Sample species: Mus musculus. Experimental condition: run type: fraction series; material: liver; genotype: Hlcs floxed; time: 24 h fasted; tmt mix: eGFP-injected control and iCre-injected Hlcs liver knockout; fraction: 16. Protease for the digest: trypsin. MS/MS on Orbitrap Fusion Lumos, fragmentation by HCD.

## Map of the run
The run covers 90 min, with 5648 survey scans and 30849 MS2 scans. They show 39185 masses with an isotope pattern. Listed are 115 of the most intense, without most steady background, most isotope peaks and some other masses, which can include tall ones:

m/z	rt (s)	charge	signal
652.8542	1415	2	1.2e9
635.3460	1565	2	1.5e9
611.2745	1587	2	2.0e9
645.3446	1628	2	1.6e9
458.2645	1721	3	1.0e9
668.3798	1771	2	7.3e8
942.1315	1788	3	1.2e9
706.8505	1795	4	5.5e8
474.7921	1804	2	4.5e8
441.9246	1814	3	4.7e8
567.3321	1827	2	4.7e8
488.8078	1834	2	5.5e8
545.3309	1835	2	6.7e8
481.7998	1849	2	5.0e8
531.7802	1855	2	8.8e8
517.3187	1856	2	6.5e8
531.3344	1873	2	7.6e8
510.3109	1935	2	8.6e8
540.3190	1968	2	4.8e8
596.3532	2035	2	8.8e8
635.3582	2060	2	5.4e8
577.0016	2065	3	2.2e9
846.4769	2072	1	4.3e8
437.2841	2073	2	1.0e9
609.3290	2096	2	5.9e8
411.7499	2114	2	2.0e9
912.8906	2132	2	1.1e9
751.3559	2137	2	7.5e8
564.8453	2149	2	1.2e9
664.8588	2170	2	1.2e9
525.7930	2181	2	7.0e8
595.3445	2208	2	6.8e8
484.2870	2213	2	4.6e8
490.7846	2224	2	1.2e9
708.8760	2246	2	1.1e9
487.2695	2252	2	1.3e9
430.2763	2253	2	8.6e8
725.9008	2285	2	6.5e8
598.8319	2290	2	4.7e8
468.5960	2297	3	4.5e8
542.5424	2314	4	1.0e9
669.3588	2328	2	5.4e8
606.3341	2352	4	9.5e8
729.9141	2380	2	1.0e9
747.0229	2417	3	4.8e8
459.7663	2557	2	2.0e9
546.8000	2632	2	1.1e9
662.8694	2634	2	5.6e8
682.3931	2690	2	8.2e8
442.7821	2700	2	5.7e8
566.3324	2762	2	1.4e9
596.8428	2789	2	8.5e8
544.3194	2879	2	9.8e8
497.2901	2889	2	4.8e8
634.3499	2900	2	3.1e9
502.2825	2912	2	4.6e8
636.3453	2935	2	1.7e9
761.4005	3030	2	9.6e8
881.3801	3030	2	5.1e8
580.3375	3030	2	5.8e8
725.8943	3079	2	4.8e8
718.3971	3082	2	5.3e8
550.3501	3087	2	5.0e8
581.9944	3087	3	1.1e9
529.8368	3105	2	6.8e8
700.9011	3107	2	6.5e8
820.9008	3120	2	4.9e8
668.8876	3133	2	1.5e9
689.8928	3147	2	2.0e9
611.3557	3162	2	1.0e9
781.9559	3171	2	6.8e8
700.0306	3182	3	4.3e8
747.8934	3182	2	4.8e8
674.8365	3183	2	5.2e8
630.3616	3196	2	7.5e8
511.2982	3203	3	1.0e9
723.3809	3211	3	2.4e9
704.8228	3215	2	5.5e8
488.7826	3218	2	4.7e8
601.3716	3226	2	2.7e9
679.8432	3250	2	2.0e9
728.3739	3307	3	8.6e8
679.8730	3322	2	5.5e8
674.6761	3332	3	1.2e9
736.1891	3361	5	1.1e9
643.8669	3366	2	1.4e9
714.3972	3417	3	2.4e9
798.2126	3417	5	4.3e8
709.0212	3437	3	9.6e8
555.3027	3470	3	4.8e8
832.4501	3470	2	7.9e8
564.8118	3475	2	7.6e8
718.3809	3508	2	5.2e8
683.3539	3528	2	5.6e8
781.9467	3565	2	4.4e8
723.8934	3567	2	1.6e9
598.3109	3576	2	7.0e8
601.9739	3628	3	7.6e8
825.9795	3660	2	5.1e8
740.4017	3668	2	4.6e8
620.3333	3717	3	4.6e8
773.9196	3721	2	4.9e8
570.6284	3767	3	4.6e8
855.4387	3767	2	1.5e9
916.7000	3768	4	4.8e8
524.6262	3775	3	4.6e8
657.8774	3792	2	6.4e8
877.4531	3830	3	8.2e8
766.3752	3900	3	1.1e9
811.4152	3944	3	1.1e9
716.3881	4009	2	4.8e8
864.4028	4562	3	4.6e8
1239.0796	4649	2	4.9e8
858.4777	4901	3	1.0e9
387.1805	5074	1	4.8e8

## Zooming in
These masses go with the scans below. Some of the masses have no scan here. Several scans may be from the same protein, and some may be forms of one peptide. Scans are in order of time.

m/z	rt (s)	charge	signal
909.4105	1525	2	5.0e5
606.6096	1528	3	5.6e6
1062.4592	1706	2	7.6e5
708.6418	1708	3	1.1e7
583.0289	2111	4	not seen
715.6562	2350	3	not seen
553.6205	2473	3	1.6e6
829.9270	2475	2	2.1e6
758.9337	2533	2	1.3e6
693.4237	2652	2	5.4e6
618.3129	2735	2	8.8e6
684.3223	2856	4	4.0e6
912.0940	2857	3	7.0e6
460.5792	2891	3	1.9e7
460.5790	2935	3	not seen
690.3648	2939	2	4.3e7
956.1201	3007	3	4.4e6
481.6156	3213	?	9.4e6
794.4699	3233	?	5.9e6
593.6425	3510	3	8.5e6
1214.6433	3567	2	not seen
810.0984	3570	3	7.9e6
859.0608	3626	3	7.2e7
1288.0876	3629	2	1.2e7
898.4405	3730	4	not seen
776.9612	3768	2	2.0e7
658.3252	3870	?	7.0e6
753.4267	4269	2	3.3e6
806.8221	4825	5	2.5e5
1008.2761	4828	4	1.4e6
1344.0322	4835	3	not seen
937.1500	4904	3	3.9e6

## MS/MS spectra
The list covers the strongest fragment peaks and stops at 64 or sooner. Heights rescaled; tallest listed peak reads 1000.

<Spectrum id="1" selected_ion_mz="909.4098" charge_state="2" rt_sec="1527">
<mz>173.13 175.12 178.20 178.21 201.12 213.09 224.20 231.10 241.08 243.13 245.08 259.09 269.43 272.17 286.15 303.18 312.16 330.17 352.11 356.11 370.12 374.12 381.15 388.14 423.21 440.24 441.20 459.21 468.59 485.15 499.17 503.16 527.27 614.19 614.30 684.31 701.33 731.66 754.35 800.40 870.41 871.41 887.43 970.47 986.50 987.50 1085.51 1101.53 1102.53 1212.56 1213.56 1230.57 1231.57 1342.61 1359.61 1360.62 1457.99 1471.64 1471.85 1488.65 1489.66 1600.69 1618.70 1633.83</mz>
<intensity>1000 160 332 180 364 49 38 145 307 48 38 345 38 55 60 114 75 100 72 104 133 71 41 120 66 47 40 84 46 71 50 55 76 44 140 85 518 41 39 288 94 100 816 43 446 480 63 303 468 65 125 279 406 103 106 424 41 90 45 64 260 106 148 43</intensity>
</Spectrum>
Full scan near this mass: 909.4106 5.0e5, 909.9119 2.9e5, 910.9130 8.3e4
Top hit: SIEEEEDVSVSSSHQR
Certainty: 0.99
From: Transport and Golgi organization protein 1 homolog (Mia3, Q8BI84)
Peak annotations: 173.13 a2; 175.12 y1; 201.12 b2; 231.10 EE-CO internal; 241.08 EE-H2O internal; 243.13 IE internal; 245.08 ED internal; 259.09 EE internal; 286.15 y2-NH3; 303.18 y2; 312.16 b3-H2O; 330.17 b3; 356.11 EED-H2O internal; 370.12 EEE-H2O internal; 374.12 EED internal; 388.14 EEE internal; 423.21 y3-NH3; 440.24 y3; 441.20 b4-H2O; 459.21 b4; 503.16 EEED internal; 527.27 y4; 614.30 y5; 684.31 y6-NH3; 701.33 y6; 800.40 y7; 870.41 y8-NH3; 871.41 y8-NH3 isotope; 887.43 y8; 986.50 y9; 987.50 y9 isotope; 1101.53 y10; 1212.56 y11-H2O; 1230.57 y11; 1231.57 y11 isotope; 1359.61 y12; 1488.65 y13

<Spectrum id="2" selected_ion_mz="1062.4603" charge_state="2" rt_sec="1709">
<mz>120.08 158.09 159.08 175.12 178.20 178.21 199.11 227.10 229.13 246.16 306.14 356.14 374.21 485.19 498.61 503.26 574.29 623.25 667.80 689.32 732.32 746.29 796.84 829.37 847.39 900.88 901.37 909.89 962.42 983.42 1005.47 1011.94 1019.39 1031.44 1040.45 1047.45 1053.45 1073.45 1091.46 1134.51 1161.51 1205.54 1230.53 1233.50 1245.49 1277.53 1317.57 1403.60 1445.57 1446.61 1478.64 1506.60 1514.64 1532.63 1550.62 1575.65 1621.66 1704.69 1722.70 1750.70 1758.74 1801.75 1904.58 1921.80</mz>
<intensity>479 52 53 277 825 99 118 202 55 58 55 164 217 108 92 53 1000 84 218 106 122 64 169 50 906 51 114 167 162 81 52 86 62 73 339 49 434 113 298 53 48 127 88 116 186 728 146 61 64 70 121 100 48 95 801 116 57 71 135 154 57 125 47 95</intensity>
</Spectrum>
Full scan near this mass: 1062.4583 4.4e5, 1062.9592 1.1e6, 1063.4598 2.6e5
Top hit: TGFPEEESREDGTDAEQAR
Certainty: 0.99
From: Transport and Golgi organization protein 1 homolog (Mia3, Q8BI84)
Peak annotations: 120.08 imm. F; 158.09 y1-NH3; 159.08 b2; 175.12 y1; 199.11 PE-CO internal; 227.10 PE internal; 229.13 y2-NH3; 246.16 y2; 306.14 b3; 356.14 PEE internal; 374.21 y3; 485.19 PEEE internal; 503.26 y4; 574.29 y5; 667.80 y12++; 689.32 y6; 732.32 y13++; 796.84 y14++; 829.37 y8-H2O; 847.39 y8; 900.88 y16-H2O++; 901.37 y16-NH3++; 909.89 y16++; 962.42 y9; 983.42 y17++; 1011.94 y18++; 1053.45 p-H2O++; 1073.45 y10-H2O; 1091.46 y10; 1230.53 y11-NH3; 1277.53 b11; 1317.57 y12-NH3; 1446.61 y13-NH3; 1550.62 b14; 1575.65 y14-NH3; 1621.66 b15; 1704.69 y15-NH3; 1722.70 a16; 1750.70 b16; 1801.75 y16-NH3

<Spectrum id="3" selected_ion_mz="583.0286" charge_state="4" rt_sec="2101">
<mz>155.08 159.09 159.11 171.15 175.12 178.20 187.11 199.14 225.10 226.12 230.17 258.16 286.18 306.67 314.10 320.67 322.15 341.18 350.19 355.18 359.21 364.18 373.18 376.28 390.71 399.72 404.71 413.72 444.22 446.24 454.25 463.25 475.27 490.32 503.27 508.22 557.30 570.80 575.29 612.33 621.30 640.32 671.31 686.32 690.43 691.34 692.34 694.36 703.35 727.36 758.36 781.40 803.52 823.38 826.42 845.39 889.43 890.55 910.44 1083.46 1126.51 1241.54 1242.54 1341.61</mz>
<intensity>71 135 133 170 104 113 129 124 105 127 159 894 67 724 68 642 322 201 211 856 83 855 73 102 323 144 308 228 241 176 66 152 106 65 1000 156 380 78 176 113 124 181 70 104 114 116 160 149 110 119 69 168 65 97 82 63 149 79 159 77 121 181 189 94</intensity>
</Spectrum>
Top hit: [TMT6plex]-ESGHSVVVDSEESHLADM[Oxidation]R
Certainty: 0.99
From: Transport and Golgi organization protein 1 homolog (Mia3, Q8BI84)
Peak annotations: 159.11 SV-CO internal; 171.15 VV-CO internal; 175.12 y1; 187.11 SV internal; 199.14 VV internal; 225.10 HS internal; 230.17 cleaved tag; 258.16 y2-CH4SO; 286.18 SVV internal; 320.67 b4++; 322.15 y2; 355.18 b5-H2O++; 359.21 b1; 364.18 b5++; 373.18 y3-CH4SO; 404.71 b6-H2O++; 413.72 b6++; 444.22 y4-CH4SO; 446.24 b2; 454.25 b7-H2O++; 463.25 b7++; 475.27 a3; 503.27 b3; 508.22 y4; 557.30 y5-CH4SO; 612.33 a4; 621.30 y5; 640.32 b4; 694.36 y6-CH4SO; 727.36 b5; 758.36 y6; 781.40 y7-CH4SO; 826.42 b6; 845.39 y7; 910.44 y8-CH4SO; 1126.51 y10-CH4SO; 1241.54 y11-CH4SO; 1242.54 y11-CH4SO isotope

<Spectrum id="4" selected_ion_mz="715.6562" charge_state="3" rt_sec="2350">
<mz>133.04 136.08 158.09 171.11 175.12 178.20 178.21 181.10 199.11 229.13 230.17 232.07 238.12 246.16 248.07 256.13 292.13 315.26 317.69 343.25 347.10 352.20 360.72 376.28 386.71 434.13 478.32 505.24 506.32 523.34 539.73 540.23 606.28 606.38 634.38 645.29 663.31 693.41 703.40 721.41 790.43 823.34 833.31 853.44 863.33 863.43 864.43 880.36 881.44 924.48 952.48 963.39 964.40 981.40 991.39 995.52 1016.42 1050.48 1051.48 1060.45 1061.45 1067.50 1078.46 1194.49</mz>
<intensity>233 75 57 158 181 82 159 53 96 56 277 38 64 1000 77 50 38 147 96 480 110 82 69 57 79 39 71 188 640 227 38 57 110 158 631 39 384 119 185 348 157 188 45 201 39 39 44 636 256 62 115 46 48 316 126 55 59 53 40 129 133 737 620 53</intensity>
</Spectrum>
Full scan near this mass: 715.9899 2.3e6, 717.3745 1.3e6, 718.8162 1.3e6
Top hit: [TMT6plex]-LYQSC[Carbamidomethyl]ADPTGC[Carbamidomethyl]GTGSDAR
Certainty: 0.99
From: Dipeptidyl peptidase 2 (Dpp7, Q9ET22)
Peak annotations: 133.04 imm. C(cam); 136.08 imm. Y; 158.09 y1-NH3; 171.11 PT-CO internal; 175.12 y1; 181.10 y3++; 199.11 PT internal; 229.13 y2-NH3; 230.17 cleaved tag; 232.07 C[Carbamidomethyl]A internal; 238.12 PTG-H2O internal; 246.16 y2; 248.07 SC[Carbamidomethyl] internal; 256.13 PTG internal; 292.13 YQ internal; 315.26 a1; 343.25 b1; 347.10 C[Carbamidomethyl]AD internal; 434.13 SC[Carbamidomethyl]AD internal; 478.32 a2; 505.24 y5; 506.32 b2; 539.73 y11++; 606.28 y6; 606.38 a3; 634.38 b3; 645.29 y7-H2O; 663.31 y7; 693.41 a4; 703.40 b4-H2O; 721.41 b4; 823.34 y8; 853.44 a5; 863.33 y9-NH3; 863.43 b5-H2O; 880.36 y9; 881.44 b5; 924.48 a6; 952.48 b6; 963.39 y10-H2O; 964.40 y10-H2O isotope; 981.40 y10; 1050.48 b7-NH3; 1060.45 y11-H2O; 1061.45 y11-H2O isotope; 1067.50 b7; 1078.46 y11

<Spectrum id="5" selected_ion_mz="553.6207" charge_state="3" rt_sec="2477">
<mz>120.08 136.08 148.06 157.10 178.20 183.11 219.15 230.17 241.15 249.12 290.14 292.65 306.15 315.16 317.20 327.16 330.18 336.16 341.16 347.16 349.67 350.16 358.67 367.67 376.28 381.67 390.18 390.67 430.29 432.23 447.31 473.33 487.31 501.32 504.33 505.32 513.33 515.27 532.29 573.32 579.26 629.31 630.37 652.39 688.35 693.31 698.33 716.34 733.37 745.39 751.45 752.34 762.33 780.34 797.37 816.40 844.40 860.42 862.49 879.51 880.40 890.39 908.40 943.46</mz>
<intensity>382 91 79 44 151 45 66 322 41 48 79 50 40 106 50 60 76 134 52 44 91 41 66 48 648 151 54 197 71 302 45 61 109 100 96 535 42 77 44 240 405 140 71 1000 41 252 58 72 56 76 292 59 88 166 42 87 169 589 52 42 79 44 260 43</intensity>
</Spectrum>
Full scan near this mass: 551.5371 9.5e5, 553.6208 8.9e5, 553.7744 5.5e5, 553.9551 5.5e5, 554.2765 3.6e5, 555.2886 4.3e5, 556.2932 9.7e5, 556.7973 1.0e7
Top hit: [TMT6plex]-SDM[Oxidation]NSQVFEK[TMT6plex]
Certainty: 0.99
From: Transport and Golgi organization protein 1 homolog (Mia3, Q8BI84)
Peak annotations: 120.08 imm. F; 230.17 cleaved tag; 317.20 b1; 376.28 y1; 432.23 b2; 487.31 y2-H2O; 505.32 y2; 515.27 b3-CH4SO; 579.26 b3; 629.31 b4-CH4SO; 652.39 y3; 693.31 b4; 716.34 b5-CH4SO; 751.45 y4; 752.34 a5; 762.33 b5-H2O; 780.34 b5; 844.40 b6-CH4SO; 862.49 y5-NH3; 879.51 y5; 880.40 a6; 890.39 b6-H2O; 908.40 b6; 943.46 b7-CH4SO

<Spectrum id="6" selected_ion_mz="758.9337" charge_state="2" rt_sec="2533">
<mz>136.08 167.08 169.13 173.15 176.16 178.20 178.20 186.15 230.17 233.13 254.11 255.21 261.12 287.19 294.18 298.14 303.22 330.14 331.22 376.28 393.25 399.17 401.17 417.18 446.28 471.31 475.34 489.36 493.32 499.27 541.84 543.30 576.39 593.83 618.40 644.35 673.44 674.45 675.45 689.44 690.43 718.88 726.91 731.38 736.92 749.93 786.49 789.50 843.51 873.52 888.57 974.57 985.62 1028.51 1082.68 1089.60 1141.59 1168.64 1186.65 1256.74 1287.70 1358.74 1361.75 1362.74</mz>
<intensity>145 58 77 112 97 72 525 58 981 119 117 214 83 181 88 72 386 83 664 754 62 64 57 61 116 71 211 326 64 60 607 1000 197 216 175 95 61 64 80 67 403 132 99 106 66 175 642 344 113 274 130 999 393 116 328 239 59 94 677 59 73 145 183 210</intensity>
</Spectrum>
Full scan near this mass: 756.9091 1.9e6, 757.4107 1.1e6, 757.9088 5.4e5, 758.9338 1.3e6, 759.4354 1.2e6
Top hit: [TMT6plex]-TPN[Deamidated]TSPAELK[TMT6plex]
Certainty: 0.99
From: Vitamin D-binding protein (Gc, P21614)
Peak annotations: 230.17 cleaved tag; 298.14 PAE internal; 303.22 a1; 331.22 b1; 376.28 y1; 401.17 PN[Deamidated]TS internal; 489.36 y2; 543.30 b3; 593.83 y9++; 618.40 y3; 644.35 b4; 689.44 y4; 731.38 b5; 749.93 p-H2O++; 786.49 y5; 873.52 y6; 974.57 y7; 1028.51 b8; 1089.60 y8; 1141.59 b9; 1168.64 y9-H2O; 1186.65 y9

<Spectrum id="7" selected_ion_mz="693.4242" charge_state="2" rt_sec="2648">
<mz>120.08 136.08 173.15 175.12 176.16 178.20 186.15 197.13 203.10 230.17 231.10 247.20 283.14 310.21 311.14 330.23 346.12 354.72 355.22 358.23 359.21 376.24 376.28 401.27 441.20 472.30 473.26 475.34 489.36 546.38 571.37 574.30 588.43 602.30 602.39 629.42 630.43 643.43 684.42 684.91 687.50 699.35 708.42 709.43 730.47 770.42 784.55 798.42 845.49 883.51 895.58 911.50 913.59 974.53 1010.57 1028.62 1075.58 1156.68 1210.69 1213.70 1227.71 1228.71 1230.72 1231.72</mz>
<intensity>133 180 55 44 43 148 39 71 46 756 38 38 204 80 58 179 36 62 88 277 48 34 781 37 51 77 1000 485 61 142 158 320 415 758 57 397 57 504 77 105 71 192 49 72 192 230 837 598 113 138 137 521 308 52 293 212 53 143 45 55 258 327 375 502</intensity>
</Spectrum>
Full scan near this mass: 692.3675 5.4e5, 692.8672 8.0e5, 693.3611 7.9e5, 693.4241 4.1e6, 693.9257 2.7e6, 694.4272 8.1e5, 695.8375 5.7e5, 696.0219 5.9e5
Top hit: [TMT6plex]-QDEPVIVK[TMT6plex]
Certainty: 0.99
From: Transport and Golgi organization protein 1 homolog (Mia3, Q8BI84)
Peak annotations: 197.13 PV internal; 230.17 cleaved tag; 310.21 PVI internal; 330.23 a1; 358.23 b1; 376.28 y1; 441.20 DEPV internal; 473.26 b2; 475.34 y2; 574.30 a3; 588.43 y3; 602.30 b3; 684.42 p-H2O++; 684.91 p-NH3++; 687.50 y4; 699.35 b4; 770.42 a5; 784.55 y5; 798.42 b5; 883.51 a6; 895.58 y6-H2O; 911.50 b6; 913.59 y6; 1010.57 b7; 1028.62 y7

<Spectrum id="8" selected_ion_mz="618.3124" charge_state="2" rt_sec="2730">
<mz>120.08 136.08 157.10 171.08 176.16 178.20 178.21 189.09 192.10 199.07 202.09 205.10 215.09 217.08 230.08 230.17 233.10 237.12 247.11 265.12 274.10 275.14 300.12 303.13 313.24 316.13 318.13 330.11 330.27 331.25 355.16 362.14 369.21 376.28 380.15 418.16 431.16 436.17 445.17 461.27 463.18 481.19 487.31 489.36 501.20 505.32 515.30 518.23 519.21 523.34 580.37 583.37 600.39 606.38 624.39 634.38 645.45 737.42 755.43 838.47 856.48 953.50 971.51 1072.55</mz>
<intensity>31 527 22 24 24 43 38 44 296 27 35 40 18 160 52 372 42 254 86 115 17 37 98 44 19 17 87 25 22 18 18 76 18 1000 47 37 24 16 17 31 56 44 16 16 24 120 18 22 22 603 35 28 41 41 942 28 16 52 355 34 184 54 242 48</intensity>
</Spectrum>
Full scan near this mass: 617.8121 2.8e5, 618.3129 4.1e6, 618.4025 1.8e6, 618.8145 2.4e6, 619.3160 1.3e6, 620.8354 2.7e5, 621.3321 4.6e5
Top hit: YTDTMTFK[TMT6plex]
Certainty: 0.99
From: UDP-glucuronosyltransferase 1A9 (Ugt1a9, Q62452)
Peak annotations: 120.08 imm. F; 136.08 imm. Y; 189.09 TD-CO internal; 199.07 TD-H2O internal; 205.10 TM-CO internal; 215.09 TM-H2O internal; 217.08 TD internal; 230.17 cleaved tag; 233.10 TM internal; 237.12 a2; 247.11 b2-H2O; 265.12 b2; 300.12 TDT-H2O internal; 318.13 TDT internal; 362.14 b3-H2O; 369.21 y4-H2O++; 376.28 y1; 380.15 b3; 463.18 b4-H2O; 481.19 b4; 523.34 y2; 606.38 y3-H2O; 624.39 y3; 737.42 y4-H2O; 755.43 y4; 838.47 y5-H2O; 856.48 y5; 953.50 y6-H2O; 971.51 y6; 1072.55 y7

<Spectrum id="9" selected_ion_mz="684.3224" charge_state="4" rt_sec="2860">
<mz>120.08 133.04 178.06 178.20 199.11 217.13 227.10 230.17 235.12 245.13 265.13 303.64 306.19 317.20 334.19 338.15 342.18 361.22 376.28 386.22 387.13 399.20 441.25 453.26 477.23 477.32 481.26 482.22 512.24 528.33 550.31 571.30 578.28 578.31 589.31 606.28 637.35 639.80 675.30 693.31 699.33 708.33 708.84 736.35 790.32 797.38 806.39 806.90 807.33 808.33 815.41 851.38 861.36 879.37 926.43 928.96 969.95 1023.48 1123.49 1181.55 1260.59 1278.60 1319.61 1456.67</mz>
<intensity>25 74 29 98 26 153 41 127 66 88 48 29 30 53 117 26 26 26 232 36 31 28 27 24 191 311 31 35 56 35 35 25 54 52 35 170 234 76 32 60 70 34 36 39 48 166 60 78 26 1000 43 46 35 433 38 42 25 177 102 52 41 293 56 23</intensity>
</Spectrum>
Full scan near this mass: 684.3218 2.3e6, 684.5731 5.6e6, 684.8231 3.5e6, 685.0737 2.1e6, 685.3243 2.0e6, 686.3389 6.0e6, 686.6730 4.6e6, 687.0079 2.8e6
Top hit: [TMT6plex]-SC[Carbamidomethyl]ESDAPFPVHPGTPEC[Carbamidomethyl]C[Carbamidomethyl]TK[TMT6plex]
Certainty: 0.99
From: Vitamin D-binding protein (Gc, P21614)
Peak annotations: 120.08 imm. F; 133.04 imm. C(cam); 199.11 TP internal; 217.13 PF-CO internal; 227.10 PE internal; 230.17 cleaved tag; 235.12 HP internal; 245.13 PF internal; 317.20 b1; 334.19 PVH internal; 342.18 PFP internal; 376.28 y1; 387.13 PEC[Carbamidomethyl] internal; 399.20 y4++; 441.25 PFPV internal; 477.23 b2; 477.32 y2; 481.26 FPVH internal; 482.22 PGTPE internal; 512.24 y6++; 578.28 a3; 578.31 PFPVH internal; 589.31 PVHPGT internal; 606.28 b3; 637.35 y3; 639.80 y9++; 675.30 b4-H2O; 693.31 b4; 699.33 y10-H2O++; 708.33 y10++; 708.84 y10++ isotope; 790.32 b5-H2O; 797.38 y4; 806.39 y12++; 806.90 y12++ isotope; 808.33 b5; 851.38 a6; 861.36 b6-H2O; 879.37 b6; 926.43 y5; 1023.48 y6; 1123.49 b8; 1181.55 y8; 1260.59 y9-H2O; 1278.60 y9; 1319.61 b10; 1456.67 b11

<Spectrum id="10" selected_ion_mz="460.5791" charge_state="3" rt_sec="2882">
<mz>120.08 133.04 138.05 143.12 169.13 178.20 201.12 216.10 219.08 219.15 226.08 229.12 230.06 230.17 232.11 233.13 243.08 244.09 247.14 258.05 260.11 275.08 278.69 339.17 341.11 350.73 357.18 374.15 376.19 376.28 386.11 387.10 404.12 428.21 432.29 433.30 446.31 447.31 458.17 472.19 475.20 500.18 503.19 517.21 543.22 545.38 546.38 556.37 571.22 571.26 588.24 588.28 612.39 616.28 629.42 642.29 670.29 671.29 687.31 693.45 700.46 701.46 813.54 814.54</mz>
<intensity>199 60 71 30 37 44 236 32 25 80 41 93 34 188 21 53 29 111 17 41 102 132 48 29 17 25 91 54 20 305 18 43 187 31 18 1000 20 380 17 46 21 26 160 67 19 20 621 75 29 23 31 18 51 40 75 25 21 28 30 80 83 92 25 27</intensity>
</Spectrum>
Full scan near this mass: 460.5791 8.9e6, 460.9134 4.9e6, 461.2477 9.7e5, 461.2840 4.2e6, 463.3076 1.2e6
Top hit: VC[Carbamidomethyl]NELAM[Oxidation]LGK[TMT6plex]
Certainty: 0.99
From: Vitamin D-binding protein (Gc, P21614)
Peak annotations: 133.04 imm. C(cam); 216.10 NE-CO internal; 219.08 AM[Oxidation] internal; 226.08 NE-H2O internal; 230.17 cleaved tag; 232.11 a2; 244.09 NE internal; 260.11 b2; 275.08 C[Carbamidomethyl]N internal; 339.17 NEL-H2O internal; 357.18 NEL internal; 374.15 b3; 376.28 y1; 386.11 C[Carbamidomethyl]NE-H2O internal; 404.12 C[Carbamidomethyl]NE internal; 428.21 NELA internal; 433.30 y2; 475.20 a4; 503.19 b4; 517.21 C[Carbamidomethyl]NEL internal; 546.38 y3; 588.28 a5; 616.28 b5; 629.42 y4-CH4SO; 670.29 b6-NH3; 687.31 b6; 700.46 y5-CH4SO; 813.54 y6-CH4SO

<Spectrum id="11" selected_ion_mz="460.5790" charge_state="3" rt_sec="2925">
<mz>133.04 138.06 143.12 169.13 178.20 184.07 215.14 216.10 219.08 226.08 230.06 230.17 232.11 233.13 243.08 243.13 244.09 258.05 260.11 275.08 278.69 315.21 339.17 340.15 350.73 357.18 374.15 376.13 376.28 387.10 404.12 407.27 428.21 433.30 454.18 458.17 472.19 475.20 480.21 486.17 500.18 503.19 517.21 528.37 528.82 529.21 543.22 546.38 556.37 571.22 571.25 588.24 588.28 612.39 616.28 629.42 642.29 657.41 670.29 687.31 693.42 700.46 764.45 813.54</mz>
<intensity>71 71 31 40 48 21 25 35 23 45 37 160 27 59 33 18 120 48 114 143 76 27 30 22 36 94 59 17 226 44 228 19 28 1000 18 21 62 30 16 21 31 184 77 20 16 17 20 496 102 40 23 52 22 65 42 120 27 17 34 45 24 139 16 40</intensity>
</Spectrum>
Same precursor as scan 10. Shared peaks include scan 10's b2, b3, b4, b5, b6, y1, y2 and y3.
Top hit: VC[Carbamidomethyl]NELAM[Oxidation]LGK[TMT6plex]
Certainty: 0.99
From: Vitamin D-binding protein (Gc, P21614)
Peak annotations: 133.04 imm. C(cam); 215.14 EL-CO internal; 216.10 NE-CO internal; 219.08 AM[Oxidation] internal; 226.08 NE-H2O internal; 230.17 cleaved tag; 232.11 a2; 243.13 EL internal; 244.09 NE internal; 260.11 b2; 275.08 C[Carbamidomethyl]N internal; 339.17 NEL-H2O internal; 357.18 NEL internal; 374.15 b3; 376.28 y1; 404.12 C[Carbamidomethyl]NE internal; 428.21 NELA internal; 433.30 y2; 475.20 a4; 486.17 b4-NH3; 503.19 b4; 517.21 C[Carbamidomethyl]NEL internal; 528.37 y3-H2O; 546.38 y3; 588.28 a5; 616.28 b5; 629.42 y4-CH4SO; 670.29 b6-NH3; 687.31 b6; 693.42 y4; 700.46 y5-CH4SO; 764.45 y5; 813.54 y6-CH4SO

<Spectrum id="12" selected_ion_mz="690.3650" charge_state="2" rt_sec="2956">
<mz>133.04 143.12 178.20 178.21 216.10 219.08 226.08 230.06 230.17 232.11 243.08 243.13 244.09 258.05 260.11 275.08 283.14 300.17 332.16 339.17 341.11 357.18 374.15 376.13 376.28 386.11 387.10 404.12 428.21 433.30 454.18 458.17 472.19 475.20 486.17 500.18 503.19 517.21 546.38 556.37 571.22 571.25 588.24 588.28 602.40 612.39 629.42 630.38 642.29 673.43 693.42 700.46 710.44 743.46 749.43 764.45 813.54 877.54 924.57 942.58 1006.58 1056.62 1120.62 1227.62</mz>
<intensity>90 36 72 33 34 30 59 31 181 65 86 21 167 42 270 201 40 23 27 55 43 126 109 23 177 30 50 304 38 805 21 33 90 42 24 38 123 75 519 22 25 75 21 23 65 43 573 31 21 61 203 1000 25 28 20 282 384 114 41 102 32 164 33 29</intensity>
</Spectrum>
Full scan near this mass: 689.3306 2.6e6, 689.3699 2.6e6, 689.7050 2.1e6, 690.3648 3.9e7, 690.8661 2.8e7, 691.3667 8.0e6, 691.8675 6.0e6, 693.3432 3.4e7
The same neutral mass as scan 10, in a different charge state. Recurring here: that scan's b2, b3, b4, y1, y2 and y3.
Top hit: VC[Carbamidomethyl]NELAM[Oxidation]LGK[TMT6plex]
Certainty: 0.99
From: Vitamin D-binding protein (Gc, P21614)
Peak annotations: 133.04 imm. C(cam); 230.17 cleaved tag; 232.11 a2; 260.11 b2; 332.16 LAM[Oxidation] internal; 339.17 NEL-H2O internal; 357.18 NEL internal; 374.15 b3; 376.28 y1; 386.11 C[Carbamidomethyl]NE-H2O internal; 404.12 C[Carbamidomethyl]NE internal; 428.21 NELA internal; 433.30 y2; 475.20 a4; 486.17 b4-NH3; 503.19 b4; 517.21 C[Carbamidomethyl]NEL internal; 546.38 y3; 629.42 y4-CH4SO; 693.42 y4; 700.46 y5-CH4SO; 764.45 y5; 813.54 y6-CH4SO; 877.54 y6; 942.58 y7-CH4SO; 1006.58 y7; 1056.62 y8-CH4SO; 1120.62 y8

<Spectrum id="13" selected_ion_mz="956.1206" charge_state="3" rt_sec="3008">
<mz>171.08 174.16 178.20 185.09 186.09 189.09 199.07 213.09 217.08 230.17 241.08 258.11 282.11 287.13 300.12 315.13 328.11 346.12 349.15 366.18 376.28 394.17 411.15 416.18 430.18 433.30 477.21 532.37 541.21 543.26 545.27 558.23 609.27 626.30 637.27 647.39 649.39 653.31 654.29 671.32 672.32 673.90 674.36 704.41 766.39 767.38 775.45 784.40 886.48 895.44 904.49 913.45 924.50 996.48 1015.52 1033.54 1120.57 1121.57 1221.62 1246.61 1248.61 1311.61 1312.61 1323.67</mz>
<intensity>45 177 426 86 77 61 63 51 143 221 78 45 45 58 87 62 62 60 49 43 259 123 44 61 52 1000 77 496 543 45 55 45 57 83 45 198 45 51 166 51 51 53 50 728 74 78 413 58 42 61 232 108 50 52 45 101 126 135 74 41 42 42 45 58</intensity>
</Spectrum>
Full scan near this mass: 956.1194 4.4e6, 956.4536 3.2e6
Top hit: QPANM[Oxidation]ILETGQESETTSEEAGDVGK[TMT6plex]
Certainty: 0.99
From: Transport and Golgi organization protein 1 homolog (Mia3, Q8BI84)
Peak annotations: 171.08 TS-H2O internal; 186.09 AN internal; 189.09 TS internal; 199.07 ES-H2O internal; 217.08 ES internal; 230.17 cleaved tag; 258.11 QE internal; 287.13 TGQ internal; 315.13 GQE internal; 328.11 ESE-H2O internal; 346.12 ESE internal; 376.28 y1; 394.17 b4-NH3; 416.18 ETGQ internal; 430.18 PANM[Oxidation] internal; 433.30 y2; 532.37 y3; 541.21 b5-NH3; 543.26 PANM[Oxidation]I internal; 558.23 b5; 647.39 y4; 653.31 b6-H2O; 654.29 b6-NH3; 671.32 b6; 704.41 y5; 766.39 b7-H2O; 767.38 b7-NH3; 775.45 y6; 784.40 b7; 886.48 y7-H2O; 895.44 b8-H2O; 904.49 y7; 913.45 b8; 996.48 b9-H2O; 1015.52 y8-H2O; 1033.54 y8; 1120.57 y9; 1121.57 y9 isotope; 1221.62 y10; 1312.61 y23-NH3++

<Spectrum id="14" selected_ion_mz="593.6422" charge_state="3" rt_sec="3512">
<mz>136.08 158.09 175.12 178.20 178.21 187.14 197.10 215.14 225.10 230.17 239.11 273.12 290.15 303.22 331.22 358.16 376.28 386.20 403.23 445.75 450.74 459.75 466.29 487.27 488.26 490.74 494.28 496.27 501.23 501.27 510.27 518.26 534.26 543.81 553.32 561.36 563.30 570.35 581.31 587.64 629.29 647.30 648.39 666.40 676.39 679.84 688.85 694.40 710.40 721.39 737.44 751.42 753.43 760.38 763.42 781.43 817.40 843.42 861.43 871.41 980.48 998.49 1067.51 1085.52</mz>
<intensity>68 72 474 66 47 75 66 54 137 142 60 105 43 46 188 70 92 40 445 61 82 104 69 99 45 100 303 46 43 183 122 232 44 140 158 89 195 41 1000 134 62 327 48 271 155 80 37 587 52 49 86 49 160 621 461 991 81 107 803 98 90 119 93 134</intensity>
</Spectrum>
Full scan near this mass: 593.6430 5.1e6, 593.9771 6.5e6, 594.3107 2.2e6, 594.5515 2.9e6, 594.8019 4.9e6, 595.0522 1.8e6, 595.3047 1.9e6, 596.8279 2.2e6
Top hit: [TMT6plex]-TYSISHTLEDLDR
Certainty: 0.99
From: UDP-glucuronosyltransferase 1A9 (Ugt1a9, Q62452)
Peak annotations: 136.08 imm. Y; 158.09 y1-NH3; 175.12 y1; 187.14 TL-CO internal; 197.10 SH-CO internal; 215.14 TL internal; 225.10 SH internal; 230.17 cleaved tag; 239.11 HT internal; 273.12 y2-NH3; 290.15 y2; 303.22 a1; 331.22 b1; 358.16 LED internal; 386.20 y3-NH3; 403.23 y3; 450.74 b6-H2O++; 459.75 b6++; 466.29 a2; 490.74 y8-H2O++; 494.28 b2; 501.23 y4-NH3; 501.27 b7-H2O++; 510.27 b7++; 518.26 y4; 534.26 y9-H2O++; 553.32 a3; 563.30 b3-H2O; 581.31 b3; 587.64 p-H2O+++; 629.29 y5-H2O; 647.30 y5; 666.40 a4; 676.39 b4-H2O; 679.84 b10-H2O++; 688.85 b10++; 694.40 b4; 753.43 a5; 760.38 y6; 763.42 b5-H2O; 781.43 b5; 843.42 y7-H2O; 861.43 y7; 980.48 y8-H2O; 998.49 y8; 1067.51 y9-H2O; 1085.52 y9

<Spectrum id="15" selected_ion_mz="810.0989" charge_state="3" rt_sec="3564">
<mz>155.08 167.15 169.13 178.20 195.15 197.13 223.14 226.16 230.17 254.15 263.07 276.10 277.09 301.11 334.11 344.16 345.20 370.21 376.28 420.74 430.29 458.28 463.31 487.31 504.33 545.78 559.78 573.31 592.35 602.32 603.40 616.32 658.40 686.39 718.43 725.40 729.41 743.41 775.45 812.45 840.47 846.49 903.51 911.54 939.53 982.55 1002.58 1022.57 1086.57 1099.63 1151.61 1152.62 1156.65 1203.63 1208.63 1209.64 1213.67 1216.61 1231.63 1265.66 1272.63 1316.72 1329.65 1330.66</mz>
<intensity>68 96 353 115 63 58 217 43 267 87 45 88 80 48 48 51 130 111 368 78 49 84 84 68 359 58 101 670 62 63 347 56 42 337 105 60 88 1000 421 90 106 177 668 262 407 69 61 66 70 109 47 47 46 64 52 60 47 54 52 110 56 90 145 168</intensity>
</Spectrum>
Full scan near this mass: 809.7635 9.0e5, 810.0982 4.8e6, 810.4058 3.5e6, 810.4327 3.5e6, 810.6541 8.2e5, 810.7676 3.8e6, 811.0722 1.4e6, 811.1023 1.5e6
Top hit: [TMT6plex]-DIDLGPVM[Oxidation]EGGPVGAGDVQK[TMT6plex]
Certainty: 0.99
From: Transport and Golgi organization protein 1 homolog (Mia3, Q8BI84)
Peak annotations: 155.08 GP internal; 169.13 PV-CO internal; 197.13 PV internal; 230.17 cleaved tag; 254.15 GPV internal; 277.09 M[Oxidation]E internal; 301.11 GAGD internal; 334.11 M[Oxidation]EG internal; 344.16 PVM[Oxidation] internal; 345.20 b1; 376.28 y1; 430.29 a2; 458.28 b2; 487.31 y2-NH3; 504.33 y2; 573.31 b3; 603.40 y3; 658.40 a4; 686.39 b4; 718.43 y4; 725.40 b5-H2O; 743.41 b5; 775.45 y5; 840.47 b6; 846.49 y6; 903.51 y7; 911.54 a7; 939.53 b7; 1002.58 y8; 1022.57 b8-CH4SO; 1086.57 b8; 1099.63 y9; 1151.61 b9-CH4SO; 1152.62 b9-CH4SO isotope; 1156.65 y10; 1208.63 b10-CH4SO; 1209.64 b10-CH4SO isotope; 1213.67 y11; 1265.66 b11-CH4SO; 1272.63 b10; 1329.65 b11; 1330.66 b11 isotope

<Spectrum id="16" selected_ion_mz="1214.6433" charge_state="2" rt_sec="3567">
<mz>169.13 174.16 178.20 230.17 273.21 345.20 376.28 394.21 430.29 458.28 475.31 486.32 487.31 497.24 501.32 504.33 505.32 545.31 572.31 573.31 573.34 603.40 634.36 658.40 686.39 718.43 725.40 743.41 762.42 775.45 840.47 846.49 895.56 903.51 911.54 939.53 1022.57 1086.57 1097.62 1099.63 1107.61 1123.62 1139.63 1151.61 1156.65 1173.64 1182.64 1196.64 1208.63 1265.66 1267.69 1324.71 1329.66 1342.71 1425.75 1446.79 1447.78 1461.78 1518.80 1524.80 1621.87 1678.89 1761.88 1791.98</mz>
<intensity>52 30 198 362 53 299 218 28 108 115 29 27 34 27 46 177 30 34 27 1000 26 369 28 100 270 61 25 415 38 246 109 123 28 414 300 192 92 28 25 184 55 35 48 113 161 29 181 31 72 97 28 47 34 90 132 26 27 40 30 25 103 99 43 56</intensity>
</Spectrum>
The same neutral mass as scan 15, in a different charge state and at about the same time. The peaks in common include scan 15's y2, y3, y4, y5, y6, y7, y9 and y10.
Top hit: [TMT6plex]-DIDLGPVM[Oxidation]EGGPVGAGDVQK[TMT6plex]
Certainty: 0.99
From: Transport and Golgi organization protein 1 homolog (Mia3, Q8BI84)
Peak annotations: 230.17 cleaved tag; 345.20 b1; 376.28 y1; 430.29 a2; 458.28 b2; 486.32 y2-H2O; 487.31 y2-NH3; 497.24 PVGAGD internal; 504.33 y2; 545.31 a3; 573.31 b3; 603.40 y3; 658.40 a4; 686.39 b4; 718.43 y4; 725.40 b5-H2O; 743.41 b5; 775.45 y5; 840.47 b6; 846.49 y6; 903.51 y7; 911.54 a7; 939.53 b7; 1022.57 b8-CH4SO; 1086.57 b8; 1099.63 y9; 1139.63 y10-NH3; 1151.61 b9-CH4SO; 1156.65 y10; 1182.64 p-CH4SO++; 1196.64 y11-NH3; 1208.63 b10-CH4SO; 1265.66 b11-CH4SO; 1324.71 y12-H2O; 1329.66 b11; 1342.71 y12; 1425.75 y13-CH4SO; 1461.78 b13-CH4SO; 1518.80 b14-CH4SO; 1621.87 y15-CH4SO; 1678.89 y16-CH4SO; 1761.88 b17-CH4SO; 1791.98 y17-CH4SO

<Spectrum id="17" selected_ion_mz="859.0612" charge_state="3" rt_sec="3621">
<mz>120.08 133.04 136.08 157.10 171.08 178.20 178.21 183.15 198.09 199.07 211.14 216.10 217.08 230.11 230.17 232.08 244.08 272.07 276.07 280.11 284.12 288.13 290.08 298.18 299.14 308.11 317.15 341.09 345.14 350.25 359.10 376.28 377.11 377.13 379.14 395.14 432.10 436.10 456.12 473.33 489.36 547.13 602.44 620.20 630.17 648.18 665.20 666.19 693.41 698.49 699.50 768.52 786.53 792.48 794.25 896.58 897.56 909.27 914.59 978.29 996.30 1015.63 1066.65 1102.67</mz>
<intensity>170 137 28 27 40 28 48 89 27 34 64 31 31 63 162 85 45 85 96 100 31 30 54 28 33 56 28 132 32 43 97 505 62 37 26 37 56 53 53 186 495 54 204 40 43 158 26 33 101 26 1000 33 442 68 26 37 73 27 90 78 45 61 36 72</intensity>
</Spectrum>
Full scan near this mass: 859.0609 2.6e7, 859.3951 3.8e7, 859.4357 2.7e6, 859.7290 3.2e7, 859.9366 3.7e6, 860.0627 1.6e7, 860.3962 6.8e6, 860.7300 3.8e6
Top hit: EC[Carbamidomethyl]C[Carbamidomethyl]DTQDSVAC[Carbamidomethyl]FSTQSPLLK[TMT6plex]
Certainty: 0.99
From: Vitamin D-binding protein (Gc, P21614)
Peak annotations: 120.08 imm. F; 133.04 imm. C(cam); 183.15 PL-CO internal; 198.09 QS-H2O internal; 199.07 DT-H2O internal; 211.14 PL internal; 216.10 QS internal; 217.08 DT internal; 230.11 TQ internal; 230.17 cleaved tag; 232.08 AC[Carbamidomethyl] internal; 272.07 b2-H2O; 276.07 C[Carbamidomethyl]D internal; 280.11 C[Carbamidomethyl]F-CO internal; 290.08 b2; 298.18 SPL internal; 299.14 STQ-H2O internal; 308.11 C[Carbamidomethyl]F internal; 317.15 STQ internal; 345.14 DTQ internal; 350.25 y4++; 359.10 C[Carbamidomethyl]DT-H2O internal; 376.28 y1; 377.11 C[Carbamidomethyl]DT internal; 377.13 C[Carbamidomethyl]FS-H2O internal; 379.14 AC[Carbamidomethyl]F internal; 395.14 C[Carbamidomethyl]FS internal; 432.10 b3-H2O; 436.10 C[Carbamidomethyl]C[Carbamidomethyl]D internal; 489.36 y2; 547.13 b4-H2O; 602.44 y3; 648.18 b5-H2O; 666.19 b5; 699.50 y4; 768.52 y5-H2O; 786.53 y5; 794.25 b6; 896.58 y6-H2O; 897.56 y6-NH3; 909.27 b7; 914.59 y6; 978.29 b8-H2O; 996.30 b8; 1015.63 y7; 1102.67 y8

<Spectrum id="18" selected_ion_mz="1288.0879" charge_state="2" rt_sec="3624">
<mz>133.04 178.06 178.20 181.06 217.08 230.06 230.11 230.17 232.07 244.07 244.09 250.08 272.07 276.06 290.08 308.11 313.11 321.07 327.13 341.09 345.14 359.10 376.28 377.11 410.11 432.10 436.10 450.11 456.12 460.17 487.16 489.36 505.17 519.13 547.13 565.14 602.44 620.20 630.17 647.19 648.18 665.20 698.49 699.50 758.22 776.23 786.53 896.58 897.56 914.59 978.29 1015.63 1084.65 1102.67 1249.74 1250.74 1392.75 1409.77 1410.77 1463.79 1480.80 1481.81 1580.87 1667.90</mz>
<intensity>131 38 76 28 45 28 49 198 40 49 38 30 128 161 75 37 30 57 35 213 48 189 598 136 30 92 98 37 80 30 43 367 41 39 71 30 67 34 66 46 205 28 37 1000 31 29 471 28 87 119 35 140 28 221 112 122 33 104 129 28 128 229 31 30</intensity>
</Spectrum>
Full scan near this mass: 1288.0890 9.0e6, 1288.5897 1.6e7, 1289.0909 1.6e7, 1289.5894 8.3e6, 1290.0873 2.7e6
The same neutral mass as scan 17, at another charge and at about the same time. The peaks in common include that scan's y1, y2, y3, y4, y5, y6, y7 and y8.
Top hit: EC[Carbamidomethyl]C[Carbamidomethyl]DTQDSVAC[Carbamidomethyl]FSTQSPLLK[TMT6plex]
Certainty: 0.99
From: Vitamin D-binding protein (Gc, P21614)
Peak annotations: 133.04 imm. C(cam); 217.08 DT internal; 230.11 TQ internal; 230.17 cleaved tag; 232.07 AC[Carbamidomethyl] internal; 244.09 QD internal; 272.07 b2-H2O; 276.06 C[Carbamidomethyl]D internal; 290.08 b2; 308.11 C[Carbamidomethyl]F internal; 321.07 C[Carbamidomethyl]C[Carbamidomethyl] internal; 327.13 DTQ-H2O internal; 345.14 DTQ internal; 359.10 C[Carbamidomethyl]DT-H2O internal; 376.28 y1; 377.11 C[Carbamidomethyl]DT internal; 432.10 b3-H2O; 436.10 C[Carbamidomethyl]C[Carbamidomethyl]D internal; 450.11 b3; 460.17 DTQD internal; 489.36 y2; 505.17 C[Carbamidomethyl]DTQ internal; 547.13 b4-H2O; 565.14 b4; 602.44 y3; 648.18 b5-H2O; 699.50 y4; 776.23 b6-H2O; 786.53 y5; 896.58 y6-H2O; 897.56 y6-NH3; 914.59 y6; 978.29 b8-H2O; 1015.63 y7; 1084.65 y8-H2O; 1102.67 y8; 1249.74 y9; 1250.74 y9 isotope; 1392.75 y10-NH3; 1409.77 y10; 1410.77 y10 isotope; 1480.80 y11; 1481.81 y11 isotope

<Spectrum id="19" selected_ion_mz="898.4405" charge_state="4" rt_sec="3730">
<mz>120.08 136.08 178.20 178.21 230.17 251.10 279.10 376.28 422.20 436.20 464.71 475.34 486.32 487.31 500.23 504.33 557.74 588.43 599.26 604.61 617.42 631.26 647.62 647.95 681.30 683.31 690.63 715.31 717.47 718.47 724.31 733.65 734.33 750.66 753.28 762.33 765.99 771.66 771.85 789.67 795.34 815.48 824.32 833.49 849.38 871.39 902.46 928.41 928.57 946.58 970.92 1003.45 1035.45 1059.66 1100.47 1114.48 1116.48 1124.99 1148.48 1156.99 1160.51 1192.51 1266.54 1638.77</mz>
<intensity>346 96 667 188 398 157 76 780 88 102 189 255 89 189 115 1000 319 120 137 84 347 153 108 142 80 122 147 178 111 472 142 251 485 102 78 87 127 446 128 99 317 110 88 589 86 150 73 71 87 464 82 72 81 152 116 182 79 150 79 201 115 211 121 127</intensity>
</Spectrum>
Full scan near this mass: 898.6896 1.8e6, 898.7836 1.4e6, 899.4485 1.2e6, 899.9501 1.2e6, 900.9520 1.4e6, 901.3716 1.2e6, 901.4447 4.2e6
Top hit: [TMT6plex]-QC[Carbamidomethyl]TDHGADM[Oxidation]VSIHNEEENAFILDTLQK[TMT6plex] isolated at M+1
Certainty: 0.99
From: CD302 antigen (Cd302, Q9DCG2)
Peak annotations: 120.08 imm. F; 230.17 cleaved tag; 376.28 y1; 436.20 b5++; 464.71 b6++; 486.32 y2-H2O; 487.31 y2-NH3; 500.23 b7++; 504.33 y2; 557.74 b8++; 604.61 b14+++; 617.42 y3; 631.26 b9++; 647.62 b15+++; 647.95 b15+++ isotope; 690.63 b16+++; 715.31 b11-H2O++; 718.47 y4; 724.31 b11++; 733.65 b17+++; 734.33 b4; 771.66 b18+++; 771.85 b12-H2O++; 795.34 b19+++; 815.48 y5-H2O; 833.49 y5; 849.38 b13++; 871.39 b5; 928.41 b6; 928.57 y6-H2O; 946.58 y6; 970.92 b15++; 1035.45 b16++; 1059.66 y7; 1114.48 b8; 1148.48 b18-NH3++; 1156.99 b18++; 1192.51 b19++

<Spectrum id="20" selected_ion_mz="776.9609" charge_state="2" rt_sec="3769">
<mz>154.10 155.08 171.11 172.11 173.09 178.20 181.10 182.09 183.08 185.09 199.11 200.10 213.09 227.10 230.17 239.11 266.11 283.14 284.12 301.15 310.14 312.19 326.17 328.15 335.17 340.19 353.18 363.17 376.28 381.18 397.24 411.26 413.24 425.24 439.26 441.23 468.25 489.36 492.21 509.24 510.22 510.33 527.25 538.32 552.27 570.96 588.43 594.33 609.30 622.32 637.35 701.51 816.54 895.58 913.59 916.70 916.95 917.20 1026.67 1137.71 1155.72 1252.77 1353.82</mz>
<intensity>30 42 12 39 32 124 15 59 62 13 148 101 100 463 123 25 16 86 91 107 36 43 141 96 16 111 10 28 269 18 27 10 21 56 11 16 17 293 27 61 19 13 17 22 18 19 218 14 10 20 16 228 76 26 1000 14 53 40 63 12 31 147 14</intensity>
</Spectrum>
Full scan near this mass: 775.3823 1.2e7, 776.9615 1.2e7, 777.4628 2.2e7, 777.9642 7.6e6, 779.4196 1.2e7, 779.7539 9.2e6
Top hit: QATPEIPDIVLK[TMT6plex]
Certainty: 0.99
From: Transport and Golgi organization protein 1 homolog (Mia3, Q8BI84)
Peak annotations: 155.08 AT-H2O internal; 171.11 TP-CO internal; 172.11 a2; 173.09 AT internal; 181.10 TP-H2O internal; 182.09 b2-H2O; 183.08 b2-NH3; 185.09 PD-CO internal; 199.11 TP internal; 200.10 b2; 213.09 PD internal; 227.10 PE internal; 230.17 cleaved tag; 283.14 b3-H2O; 284.12 b3-NH3; 301.15 b3; 310.14 TPE-H2O internal; 326.17 IPD internal; 328.15 TPE internal; 340.19 PEI internal; 376.28 y1; 381.18 b4-NH3; 425.24 PDIV internal; 439.26 IPDI internal; 441.23 TPEI internal; 489.36 y2; 509.24 b5-H2O; 510.22 b5-NH3; 527.25 b5; 538.32 PDIVL internal; 552.27 PEIPD internal; 588.43 y3; 622.32 b6-H2O; 701.51 y4; 816.54 y5; 895.58 y6-H2O; 913.59 y6; 1026.67 y7; 1137.71 y8-H2O; 1155.72 y8; 1252.77 y9; 1353.82 y10

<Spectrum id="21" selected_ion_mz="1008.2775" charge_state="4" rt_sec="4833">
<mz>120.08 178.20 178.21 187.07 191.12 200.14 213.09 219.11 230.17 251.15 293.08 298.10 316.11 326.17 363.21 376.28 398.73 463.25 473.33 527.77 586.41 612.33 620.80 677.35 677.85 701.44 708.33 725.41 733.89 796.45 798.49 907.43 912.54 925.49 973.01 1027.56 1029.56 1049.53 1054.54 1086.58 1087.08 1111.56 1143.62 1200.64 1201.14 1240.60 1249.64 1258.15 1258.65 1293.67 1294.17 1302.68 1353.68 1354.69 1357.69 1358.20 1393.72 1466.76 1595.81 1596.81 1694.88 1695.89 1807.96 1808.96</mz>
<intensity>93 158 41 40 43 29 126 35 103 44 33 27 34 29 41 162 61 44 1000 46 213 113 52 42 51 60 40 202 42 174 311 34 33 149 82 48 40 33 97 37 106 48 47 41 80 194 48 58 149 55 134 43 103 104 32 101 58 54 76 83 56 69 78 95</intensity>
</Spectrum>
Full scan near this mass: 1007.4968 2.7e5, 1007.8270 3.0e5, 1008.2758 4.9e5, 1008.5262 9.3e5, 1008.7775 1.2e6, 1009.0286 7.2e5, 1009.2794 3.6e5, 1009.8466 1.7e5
Top hit: [TMT6plex]-GGPGGGLAEEGELIEVIHLNLDDAQAFADNPDIPK[TMT6plex]
Certainty: 0.99
From: Uridine diphosphate glucose pyrophosphatase NUDT14 (Nudt14, Q9D142)
Peak annotations: 120.08 imm. F; 187.07 EG internal; 191.12 AF-CO internal; 213.09 PD internal; 219.11 AF internal; 230.17 cleaved tag; 251.15 IH internal; 298.10 EEG-H2O internal; 316.11 EEG internal; 326.17 PDI internal; 376.28 y1; 473.33 y2; 586.41 y3; 612.33 b6; 701.44 y4; 725.41 b7; 796.45 b8; 798.49 y5; 912.54 y6; 925.49 b9; 973.01 b18++; 1027.56 y7; 1029.56 b19++; 1054.54 b10; 1086.58 b20++; 1111.56 b11; 1200.64 b22++; 1201.14 b22++ isotope; 1240.60 b12; 1249.64 b23-NH3++; 1258.15 b23++; 1258.65 b23++ isotope; 1293.67 b24++; 1294.17 b24++ isotope; 1353.68 b13; 1354.69 b13 isotope; 1357.69 b25++; 1466.76 b14; 1595.81 b15; 1596.81 b15 isotope; 1694.88 b16; 1695.89 b16 isotope; 1807.96 b17; 1808.96 b17 isotope

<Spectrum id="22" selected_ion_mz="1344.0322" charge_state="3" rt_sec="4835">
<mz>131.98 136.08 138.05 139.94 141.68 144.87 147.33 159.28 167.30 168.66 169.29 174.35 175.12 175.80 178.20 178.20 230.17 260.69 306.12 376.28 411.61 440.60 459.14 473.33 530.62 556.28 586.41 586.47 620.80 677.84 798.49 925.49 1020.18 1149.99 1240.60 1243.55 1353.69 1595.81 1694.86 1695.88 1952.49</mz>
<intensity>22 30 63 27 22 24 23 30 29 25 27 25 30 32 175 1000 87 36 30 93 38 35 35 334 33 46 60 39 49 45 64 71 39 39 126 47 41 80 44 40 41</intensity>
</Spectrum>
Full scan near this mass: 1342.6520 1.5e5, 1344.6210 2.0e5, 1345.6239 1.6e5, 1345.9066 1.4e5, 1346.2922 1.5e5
Same neutral mass as scan 21, at another charge and at about the same time. Recurring here: scan 21's b12, b13, b15, b16, y1, y2, y3 and y5.
Top hit: [TMT6plex]-GGPGGGLAEEGELIEVIHLNLDDAQAFADNPDIPK[TMT6plex]
Certainty: 0.90
From: Uridine diphosphate glucose pyrophosphatase NUDT14 (Nudt14, Q9D142)
Peak annotations: 230.17 cleaved tag; 376.28 y1; 473.33 y2; 586.41 y3; 798.49 y5; 925.49 b9; 1240.60 b12; 1353.69 b13; 1595.81 b15; 1694.86 b16

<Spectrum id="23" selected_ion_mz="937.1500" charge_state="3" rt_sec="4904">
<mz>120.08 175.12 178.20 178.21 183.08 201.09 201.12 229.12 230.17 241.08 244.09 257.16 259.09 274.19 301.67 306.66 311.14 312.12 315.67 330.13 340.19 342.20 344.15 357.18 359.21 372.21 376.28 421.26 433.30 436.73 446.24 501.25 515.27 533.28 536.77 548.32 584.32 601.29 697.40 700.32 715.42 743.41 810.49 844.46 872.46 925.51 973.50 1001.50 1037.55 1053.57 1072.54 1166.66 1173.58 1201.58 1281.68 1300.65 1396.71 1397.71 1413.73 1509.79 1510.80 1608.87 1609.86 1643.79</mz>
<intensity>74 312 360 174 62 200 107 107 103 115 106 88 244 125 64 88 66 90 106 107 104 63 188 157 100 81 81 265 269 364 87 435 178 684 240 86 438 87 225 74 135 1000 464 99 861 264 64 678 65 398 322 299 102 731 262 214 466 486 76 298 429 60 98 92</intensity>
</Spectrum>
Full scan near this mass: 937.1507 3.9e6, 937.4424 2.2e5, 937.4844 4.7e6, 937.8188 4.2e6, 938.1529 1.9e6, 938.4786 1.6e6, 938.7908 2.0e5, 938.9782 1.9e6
Top hit: [TMT6plex]-ESSPLEEAEVLDDIQDLIYFVR
Certainty: 0.99
From: Transport and Golgi organization protein 1 homolog (Mia3, Q8BI84)
Peak annotations: 120.08 imm. F; 175.12 y1; 183.08 EA-H2O internal; 201.09 EA internal; 201.12 EV-CO internal; 229.12 EV internal; 230.17 cleaved tag; 241.08 EE-H2O internal; 244.09 QD internal; 257.16 y2-NH3; 259.09 EE internal; 274.19 y2; 311.14 YF internal; 312.12 EEA-H2O internal; 330.13 EEA internal; 340.19 PLE internal; 342.20 EVL internal; 344.15 LDD internal; 357.18 DIQ internal; 359.21 b1; 421.26 y3; 446.24 b2; 515.27 b3-H2O; 533.28 b3; 584.32 y4; 697.40 y5; 715.42 a5; 743.41 b5; 810.49 y6; 844.46 a6; 872.46 b6; 925.51 y7; 973.50 a7; 1001.50 b7; 1053.57 y8; 1072.54 b8; 1166.66 y9; 1173.58 a9; 1201.58 b9; 1281.68 y10; 1300.65 b10; 1396.71 y11; 1397.71 y11 isotope; 1413.73 b11; 1509.79 y12; 1510.80 y12 isotope; 1608.87 y13; 1609.86 y13 isotope; 1643.79 b13

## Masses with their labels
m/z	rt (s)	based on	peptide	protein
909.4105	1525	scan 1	SIEEEEDVSVSSSHQR	Mia3
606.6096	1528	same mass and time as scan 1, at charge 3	SIEEEEDVSVSSSHQR	Mia3
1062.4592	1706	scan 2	TGFPEEESREDGTDAEQAR	Mia3
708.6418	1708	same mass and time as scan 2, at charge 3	TGFPEEESREDGTDAEQAR	Mia3
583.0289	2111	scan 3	[TMT6plex]-ESGHSVVVDSEESHLADM[Oxidation]R	Mia3
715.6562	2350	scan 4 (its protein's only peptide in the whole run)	[TMT6plex]-LYQSC[Carbamidomethyl]ADPTGC[Carbamidomethyl]GTGSDAR	Dpp7 (rests on one peptide)
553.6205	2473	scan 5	[TMT6plex]-SDM[Oxidation]NSQVFEK[TMT6plex]	Mia3
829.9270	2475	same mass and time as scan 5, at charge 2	[TMT6plex]-SDM[Oxidation]NSQVFEK[TMT6plex]	Mia3
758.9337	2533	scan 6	[TMT6plex]-TPN[Deamidated]TSPAELK[TMT6plex]	Gc
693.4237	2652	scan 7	[TMT6plex]-QDEPVIVK[TMT6plex]	Mia3
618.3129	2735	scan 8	YTDTMTFK[TMT6plex]	Ugt1a9
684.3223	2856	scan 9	[TMT6plex]-SC[Carbamidomethyl]ESDAPFPVHPGTPEC[Carbamidomethyl]C[Carbamidomethyl]TK[TMT6plex]	Gc
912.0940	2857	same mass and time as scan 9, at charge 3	[TMT6plex]-SC[Carbamidomethyl]ESDAPFPVHPGTPEC[Carbamidomethyl]C[Carbamidomethyl]TK[TMT6plex]	Gc
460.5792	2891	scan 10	VC[Carbamidomethyl]NELAM[Oxidation]LGK[TMT6plex]	Gc
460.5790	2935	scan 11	VC[Carbamidomethyl]NELAM[Oxidation]LGK[TMT6plex]	Gc
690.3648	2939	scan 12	VC[Carbamidomethyl]NELAM[Oxidation]LGK[TMT6plex]	Gc
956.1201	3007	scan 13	QPANM[Oxidation]ILETGQESETTSEEAGDVGK[TMT6plex]	Mia3
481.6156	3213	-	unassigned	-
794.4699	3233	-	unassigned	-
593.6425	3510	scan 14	[TMT6plex]-TYSISHTLEDLDR	Ugt1a9
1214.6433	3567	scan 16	[TMT6plex]-DIDLGPVM[Oxidation]EGGPVGAGDVQK[TMT6plex]	Mia3
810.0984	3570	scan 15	[TMT6plex]-DIDLGPVM[Oxidation]EGGPVGAGDVQK[TMT6plex]	Mia3
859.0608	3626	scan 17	EC[Carbamidomethyl]C[Carbamidomethyl]DTQDSVAC[Carbamidomethyl]FSTQSPLLK[TMT6plex]	Gc
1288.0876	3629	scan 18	EC[Carbamidomethyl]C[Carbamidomethyl]DTQDSVAC[Carbamidomethyl]FSTQSPLLK[TMT6plex]	Gc
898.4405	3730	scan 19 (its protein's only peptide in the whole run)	[TMT6plex]-QC[Carbamidomethyl]TDHGADM[Oxidation]VSIHNEEENAFILDTLQK[TMT6plex] isolated at M+1	Cd302 (rests on one peptide)
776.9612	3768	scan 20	QATPEIPDIVLK[TMT6plex]	Mia3
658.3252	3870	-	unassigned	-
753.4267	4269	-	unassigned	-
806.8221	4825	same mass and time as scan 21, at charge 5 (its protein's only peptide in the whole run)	[TMT6plex]-GGPGGGLAEEGELIEVIHLNLDDAQAFADNPDIPK[TMT6plex]	Nudt14 (rests on one peptide)
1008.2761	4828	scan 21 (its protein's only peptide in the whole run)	[TMT6plex]-GGPGGGLAEEGELIEVIHLNLDDAQAFADNPDIPK[TMT6plex]	Nudt14 (rests on one peptide)
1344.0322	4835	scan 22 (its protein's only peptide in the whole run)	[TMT6plex]-GGPGGGLAEEGELIEVIHLNLDDAQAFADNPDIPK[TMT6plex]	Nudt14 (rests on one peptide)
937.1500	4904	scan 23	[TMT6plex]-ESSPLEEAEVLDDIQDLIYFVR	Mia3

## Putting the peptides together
- Scans 1, 2, 3, 5, 7, 13, 15, 16, 20 and 23: 9 peptides of Transport and Golgi organization protein 1 homolog (Mia3, Q8BI84). These scans cover residues 395-410, 652-670, 732-741, 756-799, 886-897, 989-1010, 1135-1154 and 1664-1671 of its 1930 residues.
- Scans 6, 9, 10, 11, 12, 17 and 18: 4 peptides of Vitamin D-binding protein (Gc, P21614). These scans cover residues 28-37, 95-114, 374-393 and 430-439 of its 476 residues.
- Scans 8 and 14: 2 peptides of UDP-glucuronosyltransferase 1A9 (Ugt1a9, Q62452). These scans cover residues 74-86 and 195-202 of its 528 residues.